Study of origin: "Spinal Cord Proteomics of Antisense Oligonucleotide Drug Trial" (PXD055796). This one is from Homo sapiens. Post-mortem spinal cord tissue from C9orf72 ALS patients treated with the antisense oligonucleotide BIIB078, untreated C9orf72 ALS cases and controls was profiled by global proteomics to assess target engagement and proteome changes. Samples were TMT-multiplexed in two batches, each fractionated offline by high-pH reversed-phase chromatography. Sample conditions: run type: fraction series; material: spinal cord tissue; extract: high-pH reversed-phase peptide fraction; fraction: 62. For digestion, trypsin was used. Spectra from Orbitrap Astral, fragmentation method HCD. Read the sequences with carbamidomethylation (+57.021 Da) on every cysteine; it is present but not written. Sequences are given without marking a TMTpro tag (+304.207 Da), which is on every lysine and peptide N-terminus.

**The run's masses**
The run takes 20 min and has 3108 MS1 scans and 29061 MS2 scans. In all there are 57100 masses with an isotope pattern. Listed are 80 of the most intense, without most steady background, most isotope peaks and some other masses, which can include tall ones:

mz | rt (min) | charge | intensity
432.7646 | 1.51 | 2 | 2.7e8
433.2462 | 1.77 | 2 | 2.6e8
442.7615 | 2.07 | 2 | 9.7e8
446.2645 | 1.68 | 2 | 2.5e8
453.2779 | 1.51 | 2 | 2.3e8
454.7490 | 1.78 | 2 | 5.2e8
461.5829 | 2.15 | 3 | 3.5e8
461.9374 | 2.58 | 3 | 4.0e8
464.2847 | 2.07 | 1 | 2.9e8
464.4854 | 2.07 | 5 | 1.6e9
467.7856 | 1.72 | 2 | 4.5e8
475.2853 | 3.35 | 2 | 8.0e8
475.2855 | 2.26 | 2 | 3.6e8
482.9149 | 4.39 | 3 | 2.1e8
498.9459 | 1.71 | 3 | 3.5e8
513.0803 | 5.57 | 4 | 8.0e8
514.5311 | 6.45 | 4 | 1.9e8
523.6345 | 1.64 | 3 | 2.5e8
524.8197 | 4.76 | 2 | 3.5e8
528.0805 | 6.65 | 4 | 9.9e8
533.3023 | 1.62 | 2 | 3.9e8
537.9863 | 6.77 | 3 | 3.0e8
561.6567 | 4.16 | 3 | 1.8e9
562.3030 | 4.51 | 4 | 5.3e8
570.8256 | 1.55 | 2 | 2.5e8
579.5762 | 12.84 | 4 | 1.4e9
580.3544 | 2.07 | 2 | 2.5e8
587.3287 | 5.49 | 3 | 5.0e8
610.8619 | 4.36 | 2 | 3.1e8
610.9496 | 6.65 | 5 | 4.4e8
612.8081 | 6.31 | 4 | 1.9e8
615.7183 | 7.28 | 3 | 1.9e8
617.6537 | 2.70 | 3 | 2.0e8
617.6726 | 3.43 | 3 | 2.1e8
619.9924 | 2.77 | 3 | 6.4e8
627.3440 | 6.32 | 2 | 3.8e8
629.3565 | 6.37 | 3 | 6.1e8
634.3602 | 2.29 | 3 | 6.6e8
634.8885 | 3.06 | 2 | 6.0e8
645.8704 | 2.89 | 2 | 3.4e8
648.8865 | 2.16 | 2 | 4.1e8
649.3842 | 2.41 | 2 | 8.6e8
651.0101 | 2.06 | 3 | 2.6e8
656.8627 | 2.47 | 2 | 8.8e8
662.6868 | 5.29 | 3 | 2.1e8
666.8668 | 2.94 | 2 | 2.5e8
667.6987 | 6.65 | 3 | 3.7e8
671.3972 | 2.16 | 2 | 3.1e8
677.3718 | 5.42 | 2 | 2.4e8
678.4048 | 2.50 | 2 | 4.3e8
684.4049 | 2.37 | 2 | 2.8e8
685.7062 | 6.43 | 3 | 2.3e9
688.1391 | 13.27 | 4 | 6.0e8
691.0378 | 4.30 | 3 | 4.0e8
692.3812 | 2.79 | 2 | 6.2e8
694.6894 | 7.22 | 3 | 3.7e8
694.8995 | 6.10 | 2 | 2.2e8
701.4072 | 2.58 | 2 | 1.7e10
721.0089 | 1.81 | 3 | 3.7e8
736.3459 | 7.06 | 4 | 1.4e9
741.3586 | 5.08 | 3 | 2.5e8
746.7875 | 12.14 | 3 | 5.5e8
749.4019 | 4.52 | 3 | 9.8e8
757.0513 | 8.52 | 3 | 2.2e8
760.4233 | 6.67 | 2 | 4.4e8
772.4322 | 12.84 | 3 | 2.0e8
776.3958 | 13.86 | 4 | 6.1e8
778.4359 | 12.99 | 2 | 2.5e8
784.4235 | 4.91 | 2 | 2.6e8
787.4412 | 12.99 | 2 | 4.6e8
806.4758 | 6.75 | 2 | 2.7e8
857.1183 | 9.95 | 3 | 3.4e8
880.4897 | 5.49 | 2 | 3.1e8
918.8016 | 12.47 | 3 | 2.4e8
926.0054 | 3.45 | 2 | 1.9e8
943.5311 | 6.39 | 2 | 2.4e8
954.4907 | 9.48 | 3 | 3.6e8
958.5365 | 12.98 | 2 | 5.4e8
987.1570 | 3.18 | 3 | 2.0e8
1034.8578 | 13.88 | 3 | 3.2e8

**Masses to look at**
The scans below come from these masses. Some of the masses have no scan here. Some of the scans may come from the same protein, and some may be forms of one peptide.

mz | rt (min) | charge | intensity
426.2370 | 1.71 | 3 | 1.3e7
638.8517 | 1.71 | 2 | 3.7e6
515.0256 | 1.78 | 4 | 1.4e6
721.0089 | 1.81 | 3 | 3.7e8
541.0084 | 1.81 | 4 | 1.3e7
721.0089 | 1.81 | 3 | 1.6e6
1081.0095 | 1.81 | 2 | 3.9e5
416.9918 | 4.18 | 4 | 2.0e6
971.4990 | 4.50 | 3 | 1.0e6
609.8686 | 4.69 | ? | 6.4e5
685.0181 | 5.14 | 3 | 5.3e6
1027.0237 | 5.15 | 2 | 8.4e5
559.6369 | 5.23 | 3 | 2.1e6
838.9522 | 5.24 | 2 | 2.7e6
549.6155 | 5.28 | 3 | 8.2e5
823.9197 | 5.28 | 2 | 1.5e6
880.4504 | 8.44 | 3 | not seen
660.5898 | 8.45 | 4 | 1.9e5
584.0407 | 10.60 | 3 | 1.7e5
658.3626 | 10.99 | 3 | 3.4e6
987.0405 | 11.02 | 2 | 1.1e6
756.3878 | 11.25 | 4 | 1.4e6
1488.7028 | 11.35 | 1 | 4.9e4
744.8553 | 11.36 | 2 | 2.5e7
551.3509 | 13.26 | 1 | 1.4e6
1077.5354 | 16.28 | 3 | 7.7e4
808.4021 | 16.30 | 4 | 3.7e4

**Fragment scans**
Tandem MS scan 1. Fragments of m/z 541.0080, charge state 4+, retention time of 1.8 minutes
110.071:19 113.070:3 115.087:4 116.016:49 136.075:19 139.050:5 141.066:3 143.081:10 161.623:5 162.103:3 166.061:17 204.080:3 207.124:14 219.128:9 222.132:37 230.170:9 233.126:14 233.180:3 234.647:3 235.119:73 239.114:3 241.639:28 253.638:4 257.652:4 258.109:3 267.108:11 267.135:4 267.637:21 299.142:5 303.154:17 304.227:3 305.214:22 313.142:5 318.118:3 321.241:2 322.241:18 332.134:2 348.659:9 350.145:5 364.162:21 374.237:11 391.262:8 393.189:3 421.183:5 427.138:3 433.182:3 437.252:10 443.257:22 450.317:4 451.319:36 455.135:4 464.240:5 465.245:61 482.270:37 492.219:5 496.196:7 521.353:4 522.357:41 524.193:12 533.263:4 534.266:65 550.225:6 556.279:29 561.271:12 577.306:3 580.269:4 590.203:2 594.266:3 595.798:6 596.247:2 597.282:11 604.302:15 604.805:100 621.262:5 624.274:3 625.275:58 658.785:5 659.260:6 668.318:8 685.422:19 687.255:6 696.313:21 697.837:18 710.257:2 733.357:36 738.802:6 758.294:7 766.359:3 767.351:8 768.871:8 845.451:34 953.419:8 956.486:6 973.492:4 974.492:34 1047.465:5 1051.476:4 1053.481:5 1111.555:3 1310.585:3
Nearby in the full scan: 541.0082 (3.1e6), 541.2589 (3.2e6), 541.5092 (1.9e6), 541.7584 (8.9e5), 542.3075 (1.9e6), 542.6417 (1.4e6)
Peaks accounted for: y1 +K at 451.319 | y2 +A at 522.357 | y3 +Y at 685.422 | y4 +C at 845.451 | y5 +E at 974.492 | y6 +H at 1111.555 | y6^2 at 556.279 | y7^2 +P at 604.805 | y9^2 +AD at 697.837 | y10^2 +A at 733.357 | y11^2 +A at 768.871 | b1 +C at 465.245 | b2 +C at 625.275 | b3 +A at 696.313 | b4 +A at 767.351 | b6 +AD at 953.419 | b8^2 +PH at 594.266 | b9^2 +E at 658.785 | b10^2 +C at 738.802 | y5-H2O at 956.486 | y7-H2O^2 at 595.798 | a1 at 437.252 | a2 at 597.282 | a3 at 668.318 | int(AA-CO) at 115.087 | int(AA) at 143.081 | int(PH-CO) at 207.124 | int(PH) at 235.119 | int(HE-CO) at 239.114 | int(AAD) at 258.109 | int(HE) at 267.108 | int(DPH) at 350.145 | int(PHE) at 364.162 | int(ADPH) at 421.183 | int(HEC) at 427.138 | int(PHEC) at 524.193 | int(HECY) at 590.203 | int(PHECY) at 687.255 | int(PHECYA) at 758.294 | imm(H) at 110.071 | imm(Y) at 136.075 | tag ion at 305.214
Candidates:
1) CCAAADPHECYAK (0.99)

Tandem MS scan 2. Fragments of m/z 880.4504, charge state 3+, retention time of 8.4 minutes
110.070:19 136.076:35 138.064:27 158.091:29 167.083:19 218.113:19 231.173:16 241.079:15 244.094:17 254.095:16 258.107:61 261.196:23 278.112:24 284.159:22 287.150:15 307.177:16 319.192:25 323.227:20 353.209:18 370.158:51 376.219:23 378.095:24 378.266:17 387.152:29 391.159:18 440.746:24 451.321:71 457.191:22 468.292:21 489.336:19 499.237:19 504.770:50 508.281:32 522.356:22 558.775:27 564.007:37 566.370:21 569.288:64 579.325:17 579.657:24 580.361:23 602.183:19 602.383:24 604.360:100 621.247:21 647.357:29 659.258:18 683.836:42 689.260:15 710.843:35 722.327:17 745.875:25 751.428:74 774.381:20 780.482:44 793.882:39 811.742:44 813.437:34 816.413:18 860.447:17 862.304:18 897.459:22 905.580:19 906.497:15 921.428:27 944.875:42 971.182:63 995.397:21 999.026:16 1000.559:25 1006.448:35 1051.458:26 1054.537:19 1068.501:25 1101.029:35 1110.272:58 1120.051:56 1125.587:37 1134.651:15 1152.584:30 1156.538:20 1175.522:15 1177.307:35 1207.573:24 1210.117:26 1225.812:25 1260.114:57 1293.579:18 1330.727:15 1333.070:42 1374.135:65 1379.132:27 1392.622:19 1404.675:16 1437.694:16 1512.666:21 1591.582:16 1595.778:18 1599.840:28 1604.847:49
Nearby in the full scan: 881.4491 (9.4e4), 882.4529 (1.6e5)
Peaks accounted for: y1 +K at 451.321 | y2 +E at 580.361 | y4 +SL at 780.482 | y13^2 at 816.413 | b2 +AL at 489.336 | b3 +D at 604.360 | b4 +F at 751.428
Candidates:
1) ALDFEQEM[+15.9949]ATAASSSSLEK (0.75)

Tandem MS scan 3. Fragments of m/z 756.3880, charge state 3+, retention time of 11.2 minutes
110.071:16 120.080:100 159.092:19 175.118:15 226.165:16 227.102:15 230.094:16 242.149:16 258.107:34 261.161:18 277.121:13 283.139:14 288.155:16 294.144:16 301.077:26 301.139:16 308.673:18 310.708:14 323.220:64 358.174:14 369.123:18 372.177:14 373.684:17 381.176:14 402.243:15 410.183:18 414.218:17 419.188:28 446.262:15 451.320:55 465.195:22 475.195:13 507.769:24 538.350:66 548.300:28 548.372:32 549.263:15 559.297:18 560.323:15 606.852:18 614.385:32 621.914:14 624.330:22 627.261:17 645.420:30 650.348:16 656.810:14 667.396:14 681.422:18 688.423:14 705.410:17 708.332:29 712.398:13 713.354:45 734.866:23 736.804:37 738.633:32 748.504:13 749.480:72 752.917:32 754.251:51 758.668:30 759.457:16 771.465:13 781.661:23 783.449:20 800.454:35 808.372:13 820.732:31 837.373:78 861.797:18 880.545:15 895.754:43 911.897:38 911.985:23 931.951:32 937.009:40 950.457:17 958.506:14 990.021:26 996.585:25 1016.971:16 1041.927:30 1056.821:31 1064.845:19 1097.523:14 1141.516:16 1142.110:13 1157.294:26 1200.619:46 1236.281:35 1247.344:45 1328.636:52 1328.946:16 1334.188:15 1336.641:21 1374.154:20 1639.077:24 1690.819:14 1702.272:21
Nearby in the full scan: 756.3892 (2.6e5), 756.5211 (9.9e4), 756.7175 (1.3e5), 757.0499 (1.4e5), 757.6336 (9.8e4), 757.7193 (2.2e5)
Peaks accounted for: y1 +K at 451.320 | y1^2 at 226.165 | y2 +Y at 614.385 | y4 +GE at 800.454 | b2 +QN[+0.9840] at 548.300 | b3 +C at 708.332 | b4 +E at 837.373 | b5 +L at 950.457 | b6 +F at 1097.523 | y8-H2O^2 at 650.348 | imm(F) at 120.080
Candidates:
1) QN[+0.9840]CELFEQLGEYK (0.60)
2) Q[+0.9840]NCELFEQLGEYK (0.35)
The site of the modification is ambiguous.

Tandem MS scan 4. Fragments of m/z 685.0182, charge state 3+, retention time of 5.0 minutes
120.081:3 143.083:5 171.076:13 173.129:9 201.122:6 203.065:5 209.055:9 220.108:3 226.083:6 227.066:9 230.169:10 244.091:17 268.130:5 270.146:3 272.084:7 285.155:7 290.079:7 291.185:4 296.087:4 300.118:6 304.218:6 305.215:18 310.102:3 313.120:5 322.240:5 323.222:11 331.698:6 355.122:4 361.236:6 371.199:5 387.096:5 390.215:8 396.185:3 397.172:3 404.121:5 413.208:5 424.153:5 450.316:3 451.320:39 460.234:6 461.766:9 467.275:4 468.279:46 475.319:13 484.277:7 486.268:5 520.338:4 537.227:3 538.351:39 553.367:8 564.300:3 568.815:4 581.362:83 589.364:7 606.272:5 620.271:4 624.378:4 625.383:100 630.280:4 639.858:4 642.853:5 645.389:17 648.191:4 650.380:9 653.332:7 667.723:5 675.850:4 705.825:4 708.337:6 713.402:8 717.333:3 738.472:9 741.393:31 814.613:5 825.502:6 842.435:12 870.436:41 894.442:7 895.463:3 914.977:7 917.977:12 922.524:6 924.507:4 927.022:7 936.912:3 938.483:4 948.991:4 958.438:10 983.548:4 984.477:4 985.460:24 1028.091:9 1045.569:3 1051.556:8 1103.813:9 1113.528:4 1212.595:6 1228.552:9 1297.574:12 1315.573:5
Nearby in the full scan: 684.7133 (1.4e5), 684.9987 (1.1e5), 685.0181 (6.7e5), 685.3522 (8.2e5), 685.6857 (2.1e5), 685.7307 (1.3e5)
Peaks accounted for: y1 +K at 451.320 | y2 +S at 538.351 | y3 +S at 625.383 | y4 +I at 738.472 | y5 +S at 825.502 | b1 +Y at 468.279 | b2 +I at 581.362 | b3 +C at 741.393 | b4 +E at 870.436 | b5 +N[+0.9840] at 985.460 | b6 +Q at 1113.528 | b7 +D at 1228.552 | b8 +S at 1315.573 | y2-H2O at 520.338 | y6-H2O at 922.524 | y6-H2O^2 at 461.766 | y7-NH3 at 1051.556 | b8-H2O at 1297.574 | a2 at 553.367 | a3 at 713.402 | a4 at 842.435 | int(SI-CO) at 173.129 | int(SI) at 201.122 | int(DS) at 203.065 | int(N[+0.9840]Q) at 244.091 | int(CE) at 290.079 | tag ion at 305.215
Candidates:
1) YICEN[+0.9840]QDSISSK (0.90)
2) YICENQ[+0.9840]DSISSK (0.05)
The site of the modification is ambiguous.

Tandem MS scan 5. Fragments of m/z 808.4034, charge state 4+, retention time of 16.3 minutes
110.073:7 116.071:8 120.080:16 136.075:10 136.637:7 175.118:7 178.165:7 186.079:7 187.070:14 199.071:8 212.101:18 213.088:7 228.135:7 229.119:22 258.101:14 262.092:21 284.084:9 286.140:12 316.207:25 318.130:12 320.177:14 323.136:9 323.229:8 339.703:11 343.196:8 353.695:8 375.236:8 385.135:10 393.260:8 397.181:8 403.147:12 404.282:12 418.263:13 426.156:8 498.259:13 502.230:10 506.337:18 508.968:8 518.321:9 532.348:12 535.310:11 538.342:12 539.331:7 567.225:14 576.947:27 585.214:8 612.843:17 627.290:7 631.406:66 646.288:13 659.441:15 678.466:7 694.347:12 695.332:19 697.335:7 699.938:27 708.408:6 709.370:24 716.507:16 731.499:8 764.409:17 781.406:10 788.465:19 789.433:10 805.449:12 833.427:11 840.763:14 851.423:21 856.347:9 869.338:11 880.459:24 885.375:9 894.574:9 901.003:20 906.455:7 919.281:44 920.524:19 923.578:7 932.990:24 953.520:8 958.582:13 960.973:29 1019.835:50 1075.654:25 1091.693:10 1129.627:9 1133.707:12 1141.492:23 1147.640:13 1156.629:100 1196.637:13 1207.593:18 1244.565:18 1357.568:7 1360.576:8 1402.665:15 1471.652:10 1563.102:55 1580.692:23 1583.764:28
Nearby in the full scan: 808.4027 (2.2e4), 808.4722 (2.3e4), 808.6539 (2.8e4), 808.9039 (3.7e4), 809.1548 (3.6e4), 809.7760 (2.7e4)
Peaks accounted for: y1 +R at 175.118 | y5 at 627.290 | y7 +EE at 885.375 | y10 +AGQ at 1141.492 | y12 +DT at 1357.568 | b2 +QV at 532.348 | b3 +V at 631.406 | imm(Y) at 136.075
Candidates:
1) QVVIDGETCLLDILDTAGQEEYSAMR (0.90)

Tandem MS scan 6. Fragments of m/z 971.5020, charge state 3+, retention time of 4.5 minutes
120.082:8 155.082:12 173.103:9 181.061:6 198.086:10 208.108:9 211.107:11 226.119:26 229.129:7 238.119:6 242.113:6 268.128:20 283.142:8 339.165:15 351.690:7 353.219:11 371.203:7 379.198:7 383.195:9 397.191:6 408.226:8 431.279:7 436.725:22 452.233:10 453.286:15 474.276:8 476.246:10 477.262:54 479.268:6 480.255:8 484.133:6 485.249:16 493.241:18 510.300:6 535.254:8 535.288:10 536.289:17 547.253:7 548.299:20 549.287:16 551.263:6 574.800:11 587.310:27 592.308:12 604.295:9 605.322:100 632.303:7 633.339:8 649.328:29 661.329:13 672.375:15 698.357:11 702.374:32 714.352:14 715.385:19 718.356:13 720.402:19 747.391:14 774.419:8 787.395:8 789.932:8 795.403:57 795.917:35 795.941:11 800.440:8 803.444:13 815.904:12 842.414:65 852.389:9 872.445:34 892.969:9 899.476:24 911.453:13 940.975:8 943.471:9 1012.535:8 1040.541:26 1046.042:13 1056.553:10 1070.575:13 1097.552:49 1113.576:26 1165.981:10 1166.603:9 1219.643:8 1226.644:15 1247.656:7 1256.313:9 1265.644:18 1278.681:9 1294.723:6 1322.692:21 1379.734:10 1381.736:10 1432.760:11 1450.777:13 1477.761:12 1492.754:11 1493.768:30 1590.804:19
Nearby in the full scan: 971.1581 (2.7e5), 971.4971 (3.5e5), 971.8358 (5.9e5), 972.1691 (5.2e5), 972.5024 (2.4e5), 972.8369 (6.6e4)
Peaks accounted for: nothing assigned
Candidates: no peptide assigned

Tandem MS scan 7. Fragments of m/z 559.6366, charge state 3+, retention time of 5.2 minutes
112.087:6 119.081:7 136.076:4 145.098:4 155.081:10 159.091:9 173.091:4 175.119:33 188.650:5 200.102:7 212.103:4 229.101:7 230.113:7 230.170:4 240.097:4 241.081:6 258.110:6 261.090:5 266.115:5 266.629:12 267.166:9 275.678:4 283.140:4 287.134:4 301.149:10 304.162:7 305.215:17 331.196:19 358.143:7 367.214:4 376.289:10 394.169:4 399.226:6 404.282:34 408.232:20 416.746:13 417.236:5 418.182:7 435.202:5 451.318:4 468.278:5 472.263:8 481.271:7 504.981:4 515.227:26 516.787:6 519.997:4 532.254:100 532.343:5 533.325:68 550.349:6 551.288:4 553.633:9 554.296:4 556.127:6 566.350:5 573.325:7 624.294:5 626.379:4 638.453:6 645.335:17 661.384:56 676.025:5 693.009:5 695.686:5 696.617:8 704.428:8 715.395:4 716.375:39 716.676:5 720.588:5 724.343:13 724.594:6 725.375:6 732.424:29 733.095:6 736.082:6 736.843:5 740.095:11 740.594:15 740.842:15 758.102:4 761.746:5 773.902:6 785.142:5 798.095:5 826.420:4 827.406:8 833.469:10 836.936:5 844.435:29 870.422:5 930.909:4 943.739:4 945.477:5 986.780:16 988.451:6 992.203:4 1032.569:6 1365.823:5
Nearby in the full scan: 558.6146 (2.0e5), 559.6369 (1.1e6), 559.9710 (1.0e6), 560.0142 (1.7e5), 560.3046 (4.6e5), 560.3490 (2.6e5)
Peaks accounted for: y1 +R at 175.119 | y2 +E at 304.162 | y3 +M at 435.202 | y4 +P at 532.254 | y4^2 at 266.629 | y5 +I at 645.335 | y6 +A at 716.375 | y7 +Q at 844.435 | y8 +T at 945.477 | b1 +V at 404.282 | b2 +E at 533.325 | b3 +Q at 661.384 | b4 +A at 732.424 | b5 +T at 833.469 | b7 +QA at 1032.569 | y2-NH3 at 287.134 | y4-NH3 at 515.227 | y7-H2O at 826.420 | y7-NH3 at 827.406 | b4-NH3 at 715.395 | a1 at 376.289 | a4 at 704.428 | prec-H2O^3 at 553.633 | int(AT-CO) at 145.098 | int(AT-H2O) at 155.081 | int(AT) at 173.091 | int(QA) at 200.102 | int(TQ-H2O) at 212.103 | int(PM) at 229.101 | int(TQ) at 230.113 | int(EQ-H2O) at 240.097 | int(EQ) at 258.110 | int(ME) at 261.090 | int(QAT-H2O) at 283.140 | int(QAT) at 301.149 | int(PME) at 358.143 | imm(R-NH3) at 112.087 | tag ion at 305.215
Candidates:
1) VEQATQAIPMER (0.99)

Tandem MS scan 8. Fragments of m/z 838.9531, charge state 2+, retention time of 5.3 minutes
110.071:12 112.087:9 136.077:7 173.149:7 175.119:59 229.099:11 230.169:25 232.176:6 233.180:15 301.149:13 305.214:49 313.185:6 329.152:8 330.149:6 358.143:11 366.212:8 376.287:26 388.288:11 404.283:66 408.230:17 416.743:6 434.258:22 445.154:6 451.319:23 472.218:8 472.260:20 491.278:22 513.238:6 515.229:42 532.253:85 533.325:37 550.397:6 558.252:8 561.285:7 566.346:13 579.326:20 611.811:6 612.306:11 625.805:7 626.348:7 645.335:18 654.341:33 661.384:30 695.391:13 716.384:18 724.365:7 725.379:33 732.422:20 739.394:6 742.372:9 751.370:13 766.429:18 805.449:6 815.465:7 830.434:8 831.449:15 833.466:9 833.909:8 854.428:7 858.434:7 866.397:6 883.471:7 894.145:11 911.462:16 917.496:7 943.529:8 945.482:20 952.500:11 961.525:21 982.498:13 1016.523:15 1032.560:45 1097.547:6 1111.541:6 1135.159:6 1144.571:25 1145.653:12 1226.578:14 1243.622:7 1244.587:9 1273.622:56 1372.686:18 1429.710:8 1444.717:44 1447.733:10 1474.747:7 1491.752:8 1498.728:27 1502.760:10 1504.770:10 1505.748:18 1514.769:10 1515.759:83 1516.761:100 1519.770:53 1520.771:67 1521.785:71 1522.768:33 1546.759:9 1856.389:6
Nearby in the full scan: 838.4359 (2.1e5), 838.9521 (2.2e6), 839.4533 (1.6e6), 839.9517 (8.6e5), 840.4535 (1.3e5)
Same neutral mass as scan 7, at another charge and at about the same time. Recurring here: scan 7's b4, b5, b7, y1, y4, y5, y6 and y8.
Peaks accounted for: y1 +R at 175.119 | y4 +PME at 532.253 | y5 +I at 645.335 | y6 +A at 716.384 | y8 +TQ at 945.482 | y9 +A at 1016.523 | y10 +Q at 1144.571 | y11 +E at 1273.622 | b1 +V at 404.283 | b2 +E at 533.325 | b3 +Q at 661.384 | b4 +A at 732.422 | b5 +T at 833.466 | b6 +Q at 961.525 | b7 +A at 1032.560 | b8 +I at 1145.653 | y4-NH3 at 515.229 | b5-H2O at 815.465 | b6-H2O at 943.529 | a1 at 376.287 | prec-NH3^2 at 830.434 | int(QAT) at 301.149 | int(QAI) at 313.185 | int(PME) at 358.143 | imm(R-NH3) at 112.087 | tag ion at 305.214
Candidates:
1) VEQATQAIPMER (0.99)
Likely co-fragmented peptide: EGYAWAEDK/2 at m/z 838.94, with y1 at 451.319 | b2 at 491.278 | y2 at 566.346 | b3 at 654.341 | y3 at 695.391 | b4 at 725.379 | y4 at 766.429 | b5 at 911.462 | y5 at 952.500 | b6 at 982.498 | b7 at 1111.541 | y8 at 1243.622

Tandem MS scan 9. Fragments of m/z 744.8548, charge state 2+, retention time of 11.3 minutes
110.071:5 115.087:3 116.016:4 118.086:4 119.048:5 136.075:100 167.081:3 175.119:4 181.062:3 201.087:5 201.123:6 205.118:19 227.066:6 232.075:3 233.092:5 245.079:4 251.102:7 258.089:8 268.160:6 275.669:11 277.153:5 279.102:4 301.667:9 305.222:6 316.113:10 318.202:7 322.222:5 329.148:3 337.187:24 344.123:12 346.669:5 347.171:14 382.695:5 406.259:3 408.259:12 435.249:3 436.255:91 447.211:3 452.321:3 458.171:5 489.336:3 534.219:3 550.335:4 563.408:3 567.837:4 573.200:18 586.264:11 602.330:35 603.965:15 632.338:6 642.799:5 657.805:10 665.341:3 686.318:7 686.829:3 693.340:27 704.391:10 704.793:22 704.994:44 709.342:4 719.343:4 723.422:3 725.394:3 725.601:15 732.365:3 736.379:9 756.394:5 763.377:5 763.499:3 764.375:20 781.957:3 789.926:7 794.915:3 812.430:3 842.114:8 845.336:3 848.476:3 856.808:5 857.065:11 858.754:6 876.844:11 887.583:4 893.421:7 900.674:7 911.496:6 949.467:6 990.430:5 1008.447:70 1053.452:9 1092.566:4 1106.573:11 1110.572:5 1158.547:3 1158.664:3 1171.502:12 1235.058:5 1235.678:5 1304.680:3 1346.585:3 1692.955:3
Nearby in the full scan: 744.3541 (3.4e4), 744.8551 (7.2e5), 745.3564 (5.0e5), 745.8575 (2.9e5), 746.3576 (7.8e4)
Peaks accounted for: y1 +V at 118.086 | y2 +S at 205.118 | y3 +L at 318.202 | y9 at 1053.452 | b1 +M at 436.255 | b3 +PC at 693.340 | b4 +A at 764.375 | b5 +E at 893.421 | b6 +D at 1008.447 | b7 +Y at 1171.502 | b6-H2O at 990.430 | a1 at 408.259 | a3 at 665.341 | a4 at 736.379 | int(AED) at 316.113 | int(PCAE) at 458.171 | int(PCAED) at 573.200 | imm(Y) at 136.075
Candidates:
1) MPCAEDYLSV (0.99)

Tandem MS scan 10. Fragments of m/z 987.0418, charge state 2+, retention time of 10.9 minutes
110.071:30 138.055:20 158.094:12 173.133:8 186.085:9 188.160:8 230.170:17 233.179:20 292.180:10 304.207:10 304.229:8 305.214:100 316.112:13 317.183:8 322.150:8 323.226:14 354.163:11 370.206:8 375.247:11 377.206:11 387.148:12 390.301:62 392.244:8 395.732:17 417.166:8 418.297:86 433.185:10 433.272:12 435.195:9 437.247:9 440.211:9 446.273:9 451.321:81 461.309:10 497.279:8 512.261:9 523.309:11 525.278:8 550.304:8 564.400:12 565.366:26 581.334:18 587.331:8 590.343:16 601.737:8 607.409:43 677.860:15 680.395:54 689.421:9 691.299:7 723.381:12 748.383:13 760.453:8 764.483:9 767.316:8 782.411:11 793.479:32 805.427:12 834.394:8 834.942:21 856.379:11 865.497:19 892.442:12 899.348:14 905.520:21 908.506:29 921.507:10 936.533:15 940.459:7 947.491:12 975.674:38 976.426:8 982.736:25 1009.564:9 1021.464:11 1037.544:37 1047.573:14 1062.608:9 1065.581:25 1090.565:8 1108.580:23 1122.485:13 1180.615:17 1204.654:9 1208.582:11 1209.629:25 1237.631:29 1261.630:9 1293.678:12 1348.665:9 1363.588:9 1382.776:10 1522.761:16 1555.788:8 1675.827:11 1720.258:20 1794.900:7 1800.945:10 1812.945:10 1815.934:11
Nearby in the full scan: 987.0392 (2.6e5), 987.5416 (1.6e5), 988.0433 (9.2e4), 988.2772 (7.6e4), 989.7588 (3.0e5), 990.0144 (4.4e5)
Peaks accounted for: y1 +K at 451.321 | y3 +GV at 607.409 | y5 +EE at 865.497 | y6 +A at 936.533 | y7 +E at 1065.581 | y8 +D at 1180.615 | y9 +I at 1293.678 | y11 +FD at 1555.788 | b1 +I at 418.297 | b2 +F at 565.366 | b3 +D at 680.395 | b4 +I at 793.479 | b5 +D at 908.506 | b6 +E at 1037.544 | b7 +A at 1108.580 | b8 +E at 1237.631 | b11 +EGV at 1522.761 | y7-H2O at 1047.573 | b7-H2O at 1090.565 | b9-H2O at 1348.665 | a1 at 390.301 | a8 at 1209.629 | int(DEA) at 316.112 | tag ion at 305.214
Candidates:
1) IFDIDEAEEGVK (0.99)

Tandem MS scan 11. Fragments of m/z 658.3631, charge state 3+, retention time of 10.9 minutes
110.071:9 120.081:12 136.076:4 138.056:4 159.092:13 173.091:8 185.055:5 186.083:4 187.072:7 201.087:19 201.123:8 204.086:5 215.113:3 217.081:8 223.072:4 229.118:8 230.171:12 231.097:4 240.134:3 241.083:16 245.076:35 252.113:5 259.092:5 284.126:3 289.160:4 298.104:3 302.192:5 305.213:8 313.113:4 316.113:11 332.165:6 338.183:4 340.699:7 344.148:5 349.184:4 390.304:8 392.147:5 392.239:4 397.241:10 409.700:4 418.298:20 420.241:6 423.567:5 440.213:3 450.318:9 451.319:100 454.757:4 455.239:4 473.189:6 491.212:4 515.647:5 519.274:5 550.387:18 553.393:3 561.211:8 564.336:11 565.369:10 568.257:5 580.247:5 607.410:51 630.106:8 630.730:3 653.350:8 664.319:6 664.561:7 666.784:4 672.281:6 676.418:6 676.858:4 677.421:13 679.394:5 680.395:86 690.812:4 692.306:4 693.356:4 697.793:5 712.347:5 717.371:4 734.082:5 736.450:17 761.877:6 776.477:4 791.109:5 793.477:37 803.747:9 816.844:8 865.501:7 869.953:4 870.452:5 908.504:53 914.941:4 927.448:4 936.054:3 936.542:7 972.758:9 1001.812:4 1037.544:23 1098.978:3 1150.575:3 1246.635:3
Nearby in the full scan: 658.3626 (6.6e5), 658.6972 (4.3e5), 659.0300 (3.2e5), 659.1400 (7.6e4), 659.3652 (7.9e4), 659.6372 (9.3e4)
The same neutral mass as scan 10, in a different charge state and at about the same time. The peaks in common include that scan's b3, b4, b5, b6, y1, y3, y5 and y6.
Peaks accounted for: y1 +K at 451.319 | y2 +V at 550.387 | y3 +G at 607.410 | y4 +E at 736.450 | y5 +E at 865.501 | y6 +A at 936.542 | b1 +I at 418.298 | b2 +F at 565.369 | b3 +D at 680.395 | b4 +I at 793.477 | b5 +D at 908.504 | b6 +E at 1037.544 | a1 at 390.304 | int(EA-CO) at 173.091 | int(EG) at 187.072 | int(EA) at 201.087 | int(DI-CO) at 201.123 | int(DE-CO) at 217.081 | int(DI) at 229.118 | int(EE-CO) at 231.097 | int(EE-H2O) at 241.083 | int(DE) at 245.076 | int(EE) at 259.092 | int(DEA-H2O) at 298.104 | int(DEA) at 316.113 | int(DID) at 344.148 | int(DIDE) at 473.189 | int(FDID) at 491.212 | imm(F) at 120.081 | tag ion at 305.213
Candidates:
1) IFDIDEAEEGVK (0.99)

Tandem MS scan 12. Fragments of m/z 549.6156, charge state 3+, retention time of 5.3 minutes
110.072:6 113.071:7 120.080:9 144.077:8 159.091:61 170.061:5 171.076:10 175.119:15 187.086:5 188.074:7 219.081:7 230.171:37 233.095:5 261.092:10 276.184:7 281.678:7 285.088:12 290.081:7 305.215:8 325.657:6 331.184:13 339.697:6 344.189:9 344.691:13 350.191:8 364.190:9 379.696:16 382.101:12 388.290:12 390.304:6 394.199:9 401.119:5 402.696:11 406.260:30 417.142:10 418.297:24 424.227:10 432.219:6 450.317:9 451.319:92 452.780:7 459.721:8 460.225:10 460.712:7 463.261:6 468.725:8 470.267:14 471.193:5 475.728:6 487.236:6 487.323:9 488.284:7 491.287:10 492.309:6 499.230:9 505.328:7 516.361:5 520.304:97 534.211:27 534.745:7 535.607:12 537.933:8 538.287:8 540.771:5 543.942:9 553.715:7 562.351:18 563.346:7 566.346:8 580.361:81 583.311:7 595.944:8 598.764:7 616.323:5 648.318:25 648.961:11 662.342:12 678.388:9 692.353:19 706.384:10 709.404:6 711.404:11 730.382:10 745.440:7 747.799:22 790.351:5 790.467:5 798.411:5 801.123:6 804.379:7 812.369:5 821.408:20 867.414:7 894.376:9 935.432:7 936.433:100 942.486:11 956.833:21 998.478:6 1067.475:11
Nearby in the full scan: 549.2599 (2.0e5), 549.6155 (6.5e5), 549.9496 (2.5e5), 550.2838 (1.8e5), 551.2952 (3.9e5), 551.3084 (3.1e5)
Peaks accounted for: y1 +K at 451.319 | y2 +E at 580.361 | y3 +M at 711.404 | b1 +T at 406.260 | b2 +N at 520.304 | b3 +W at 706.384 | b4 +D at 821.408 | b5 +D at 936.433 | b6 +M at 1067.475 | y2-H2O at 562.351 | y2-H2O^2 at 281.678 | b4-NH3 at 804.379 | a2 at 492.309 | a3 at 678.388 | prec-NH3^3 at 543.942 | int(ME-CO) at 233.095 | int(ME) at 261.092 | int(WDD) at 417.142 | imm(W) at 159.091 | tag ion at 305.215
Candidates:
1) TNWDDMEK (0.99)

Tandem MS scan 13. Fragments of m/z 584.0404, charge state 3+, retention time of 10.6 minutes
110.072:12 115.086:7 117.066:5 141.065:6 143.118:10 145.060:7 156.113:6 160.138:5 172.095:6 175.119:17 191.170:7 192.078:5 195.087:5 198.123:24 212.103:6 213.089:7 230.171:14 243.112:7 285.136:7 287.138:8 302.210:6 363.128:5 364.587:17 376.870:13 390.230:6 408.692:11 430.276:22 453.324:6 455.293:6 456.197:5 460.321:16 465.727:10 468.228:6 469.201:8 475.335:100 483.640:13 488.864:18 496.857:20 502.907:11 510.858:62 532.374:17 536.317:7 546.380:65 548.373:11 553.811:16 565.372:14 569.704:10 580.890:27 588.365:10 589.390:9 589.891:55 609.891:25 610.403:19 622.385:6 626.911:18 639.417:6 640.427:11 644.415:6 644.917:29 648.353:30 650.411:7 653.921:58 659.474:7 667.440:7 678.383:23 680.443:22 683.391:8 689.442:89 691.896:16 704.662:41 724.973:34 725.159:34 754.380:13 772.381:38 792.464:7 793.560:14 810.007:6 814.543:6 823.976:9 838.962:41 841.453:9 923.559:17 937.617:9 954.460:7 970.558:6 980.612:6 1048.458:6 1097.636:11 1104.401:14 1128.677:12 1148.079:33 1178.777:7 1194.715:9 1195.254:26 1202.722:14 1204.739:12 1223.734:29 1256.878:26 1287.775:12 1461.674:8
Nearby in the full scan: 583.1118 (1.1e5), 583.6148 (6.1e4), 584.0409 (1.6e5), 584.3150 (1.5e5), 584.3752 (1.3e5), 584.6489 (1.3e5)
Peaks accounted for: y3 +LGL at 302.210 | b3^2 +KLV at 475.335 | b4^2 +A at 510.858 | b5^2 +A at 546.380 | b6 +S at 1178.777 | b6^2 at 589.891 | b7^2 +Q at 653.921 | b8^2 +A at 689.442 | b11^2 +ALG at 810.007 | b6-H2O^2 at 580.890 | b7-H2O^2 at 644.917 | b8-H2O^2 at 680.443
Candidates:
1) KLVAASQAALGL (0.99)

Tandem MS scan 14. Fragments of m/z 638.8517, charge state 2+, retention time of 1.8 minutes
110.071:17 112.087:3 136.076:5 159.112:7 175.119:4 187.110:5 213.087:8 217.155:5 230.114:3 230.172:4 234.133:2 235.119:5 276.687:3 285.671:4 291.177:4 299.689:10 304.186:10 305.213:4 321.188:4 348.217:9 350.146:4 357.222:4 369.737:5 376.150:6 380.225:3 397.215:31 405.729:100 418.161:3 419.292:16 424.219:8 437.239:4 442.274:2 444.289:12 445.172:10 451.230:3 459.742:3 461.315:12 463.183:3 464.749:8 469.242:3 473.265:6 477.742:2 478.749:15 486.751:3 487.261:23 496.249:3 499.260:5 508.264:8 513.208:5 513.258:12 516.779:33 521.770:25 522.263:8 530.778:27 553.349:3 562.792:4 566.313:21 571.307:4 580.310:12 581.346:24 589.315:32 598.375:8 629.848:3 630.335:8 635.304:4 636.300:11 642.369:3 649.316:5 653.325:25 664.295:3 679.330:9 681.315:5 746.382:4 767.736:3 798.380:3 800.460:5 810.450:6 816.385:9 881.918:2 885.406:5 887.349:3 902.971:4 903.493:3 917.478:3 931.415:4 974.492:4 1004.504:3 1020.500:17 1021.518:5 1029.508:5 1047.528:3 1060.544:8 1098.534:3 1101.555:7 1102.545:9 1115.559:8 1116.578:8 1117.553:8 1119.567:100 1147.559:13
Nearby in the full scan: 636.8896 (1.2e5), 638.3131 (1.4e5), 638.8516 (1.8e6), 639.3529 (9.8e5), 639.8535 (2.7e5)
Peaks accounted for: y2 +VV at 217.155 | y3 +S at 304.186 | y6 +PDY at 679.330 | y7 +H at 816.385 | b1 +R at 461.315 | b2 +H at 598.375 | b4 +PD at 810.450 | b4^2 at 405.729 | b5^2 +Y at 487.261 | b6 +S at 1060.544 | b6^2 at 530.778 | b7^2 +V at 580.310 | y7-H2O at 798.380 | b2-NH3 at 581.346 | b4-NH3^2 at 397.215 | b5-NH3^2 at 478.749 | b6-H2O^2 at 521.770 | b6-NH3^2 at 522.263 | b7-H2O^2 at 571.307 | prec-H2O^2 at 629.848 | prec-NH3^2 at 630.335 | int(HPD) at 350.146 | int(PDY) at 376.150 | int(PDYS) at 463.183 | int(HPDY) at 513.208 | imm(H) at 110.071 | imm(R-NH3) at 112.087 | imm(Y) at 136.076 | tag ion at 305.213
Candidates:
1) RHPDYSVV (0.95)

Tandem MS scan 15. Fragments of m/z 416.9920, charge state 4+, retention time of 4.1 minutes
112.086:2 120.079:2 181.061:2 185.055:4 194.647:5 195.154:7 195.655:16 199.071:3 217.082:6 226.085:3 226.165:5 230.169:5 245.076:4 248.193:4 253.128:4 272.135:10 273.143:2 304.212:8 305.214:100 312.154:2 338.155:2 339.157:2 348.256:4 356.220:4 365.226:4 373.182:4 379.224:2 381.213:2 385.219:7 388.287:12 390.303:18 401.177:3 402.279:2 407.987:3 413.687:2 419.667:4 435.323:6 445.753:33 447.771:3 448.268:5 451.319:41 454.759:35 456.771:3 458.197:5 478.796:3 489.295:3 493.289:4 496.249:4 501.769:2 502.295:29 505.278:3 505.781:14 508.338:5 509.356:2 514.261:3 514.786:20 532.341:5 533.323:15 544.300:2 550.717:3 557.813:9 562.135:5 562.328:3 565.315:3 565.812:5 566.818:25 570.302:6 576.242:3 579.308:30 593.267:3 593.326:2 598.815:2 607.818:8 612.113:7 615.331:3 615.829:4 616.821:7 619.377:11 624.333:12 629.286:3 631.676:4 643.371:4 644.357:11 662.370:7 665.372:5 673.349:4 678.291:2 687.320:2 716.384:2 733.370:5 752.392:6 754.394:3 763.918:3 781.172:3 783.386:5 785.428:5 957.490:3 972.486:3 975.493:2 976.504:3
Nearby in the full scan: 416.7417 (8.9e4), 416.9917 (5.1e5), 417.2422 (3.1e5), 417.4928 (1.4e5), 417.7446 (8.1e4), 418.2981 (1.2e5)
Peaks accounted for: y1 +K at 451.319 | y1^2 at 226.165 | y2 +G at 508.338 | y5^2 +RD[-18.0106]E at 445.753 | y6^2 +L at 502.295 | y7^2 +E at 566.818 | y8^2 +D at 624.333 | b2 +LD at 533.323 | b3 +E at 662.370 | b6^2 +LRD[-18.0106] at 514.786 | b7^2 +E at 579.308 | b8^2 +G at 607.818 | y3-H2O at 619.377 | y4-H2O at 716.384 | y6-H2O^2 at 493.289 | y7-H2O^2 at 557.813 | y8-H2O^2 at 615.331 | b3-H2O at 644.357 | b6-H2O^2 at 505.781 | b7-H2O^2 at 570.302 | b8-H2O^2 at 598.815 | a1 at 390.303 | int(DE-CO) at 217.082 | int(DE) at 245.076 | int(ELRD[-18.0106]) at 496.249 | int(DELR) at 514.261 | imm(R-NH3) at 112.086 | tag ion at 305.214 | y8-H2O^2 iso1 at 615.829
Candidates:
1) LDELRD[-18.0106]EGK (0.60)
2) LDE[-18.0106]LRDEGK (0.15)
3) LDELRDE[-18.0106]GK (0.15)
The site of the modification is ambiguous.

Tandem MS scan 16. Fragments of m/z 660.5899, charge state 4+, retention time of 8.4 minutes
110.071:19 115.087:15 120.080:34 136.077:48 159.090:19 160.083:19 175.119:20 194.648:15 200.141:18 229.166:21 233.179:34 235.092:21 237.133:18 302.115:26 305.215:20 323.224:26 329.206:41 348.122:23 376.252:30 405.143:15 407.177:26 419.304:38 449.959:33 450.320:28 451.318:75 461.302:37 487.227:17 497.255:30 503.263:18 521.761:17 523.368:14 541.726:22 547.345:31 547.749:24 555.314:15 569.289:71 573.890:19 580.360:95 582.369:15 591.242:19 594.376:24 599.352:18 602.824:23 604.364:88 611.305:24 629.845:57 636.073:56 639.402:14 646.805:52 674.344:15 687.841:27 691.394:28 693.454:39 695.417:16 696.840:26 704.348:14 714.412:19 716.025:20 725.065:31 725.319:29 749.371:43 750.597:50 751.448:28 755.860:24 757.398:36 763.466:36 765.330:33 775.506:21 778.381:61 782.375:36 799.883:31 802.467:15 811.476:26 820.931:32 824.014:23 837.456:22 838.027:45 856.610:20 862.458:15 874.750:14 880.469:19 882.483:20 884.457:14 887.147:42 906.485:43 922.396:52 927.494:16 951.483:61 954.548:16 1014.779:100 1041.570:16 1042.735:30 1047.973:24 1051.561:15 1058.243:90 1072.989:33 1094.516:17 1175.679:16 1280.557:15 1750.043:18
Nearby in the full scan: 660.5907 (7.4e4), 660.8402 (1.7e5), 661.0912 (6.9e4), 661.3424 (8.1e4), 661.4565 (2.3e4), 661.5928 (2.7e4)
Peaks accounted for: y1 +K at 451.318 | y2 +E at 580.360 | y3 +L at 693.454 | y6 +SSS at 954.548 | y7 +S at 1041.570 | b1 +A at 376.252 | b3 +LD at 604.364 | b5 +FE at 880.469 | y4-NH3 at 763.466 | b5-H2O at 862.458 | imm(F) at 120.080 | tag ion at 305.215
Candidates:
1) ALDFEQEM[+15.9949]ATAASSSSLEK (0.90)

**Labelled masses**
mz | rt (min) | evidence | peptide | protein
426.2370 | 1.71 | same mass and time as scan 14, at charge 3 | RHPDYSVV | ALB
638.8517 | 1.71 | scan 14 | RHPDYSVV | ALB
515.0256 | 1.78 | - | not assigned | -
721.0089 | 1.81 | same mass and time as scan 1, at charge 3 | CCAAADPHECYAK | ALB
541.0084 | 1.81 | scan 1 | CCAAADPHECYAK | ALB
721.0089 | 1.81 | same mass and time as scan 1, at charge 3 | CCAAADPHECYAK | ALB
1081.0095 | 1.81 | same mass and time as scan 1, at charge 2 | CCAAADPHECYAK | ALB
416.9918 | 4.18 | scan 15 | LDELRD[-18.0106]EGK (site uncertain) | ALB
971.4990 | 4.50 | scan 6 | not assigned | -
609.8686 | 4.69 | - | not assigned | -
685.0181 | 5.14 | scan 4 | YICEN[+0.9840]QDSISSK (site uncertain) | ALB
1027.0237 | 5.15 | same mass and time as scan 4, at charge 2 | YICEN[+0.9840]QDSISSK (site uncertain) | ALB
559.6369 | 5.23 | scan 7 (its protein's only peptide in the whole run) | VEQATQAIPMER | APLP1 (rests on one peptide)
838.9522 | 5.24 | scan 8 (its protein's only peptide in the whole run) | VEQATQAIPMER | APLP1 (rests on one peptide)
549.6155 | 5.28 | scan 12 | TNWDDMEK | ACTG1 (or a close relative)
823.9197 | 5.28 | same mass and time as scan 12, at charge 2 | TNWDDMEK | ACTG1 (or a close relative)
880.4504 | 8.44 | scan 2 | ALDFEQEM[+15.9949]ATAASSSSLEK (uncertain) | ACTG1 (or a close relative), if the peptide is right
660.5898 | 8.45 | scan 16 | ALDFEQEM[+15.9949]ATAASSSSLEK | ACTG1 (or a close relative)
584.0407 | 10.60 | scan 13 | KLVAASQAALGL | ALB
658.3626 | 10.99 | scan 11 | IFDIDEAEEGVK | EIF2S2
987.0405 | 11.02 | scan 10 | IFDIDEAEEGVK | EIF2S2
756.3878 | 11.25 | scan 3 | QN[+0.9840]CELFEQLGEYK (site uncertain) | ALB
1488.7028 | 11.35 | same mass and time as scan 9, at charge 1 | MPCAEDYLSV | ALB
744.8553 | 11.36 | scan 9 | MPCAEDYLSV | ALB
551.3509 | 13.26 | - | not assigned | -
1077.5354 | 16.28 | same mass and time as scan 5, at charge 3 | QVVIDGETCLLDILDTAGQEEYSAMR | HRAS (or a close relative)
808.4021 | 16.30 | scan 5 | QVVIDGETCLLDILDTAGQEEYSAMR | HRAS (or a close relative)

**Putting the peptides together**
- Scans 1, 3, 4, 9, 13, 14 and 15: 7 peptides of Albumin (ALB, P02768). These scans cover residues 206-214, 287-298, 361-368, 384-396, 414-426, 470-479 and 598-609 of its 609 residues.
- Scans 12 and 16: 2 peptides of Actin, cytoplasmic 2 (ACTG1, P63261). These scans cover residues 77-84 and 220-238 of its 375 residues. Each could also come from a close relative. Scan 2 may belong here too.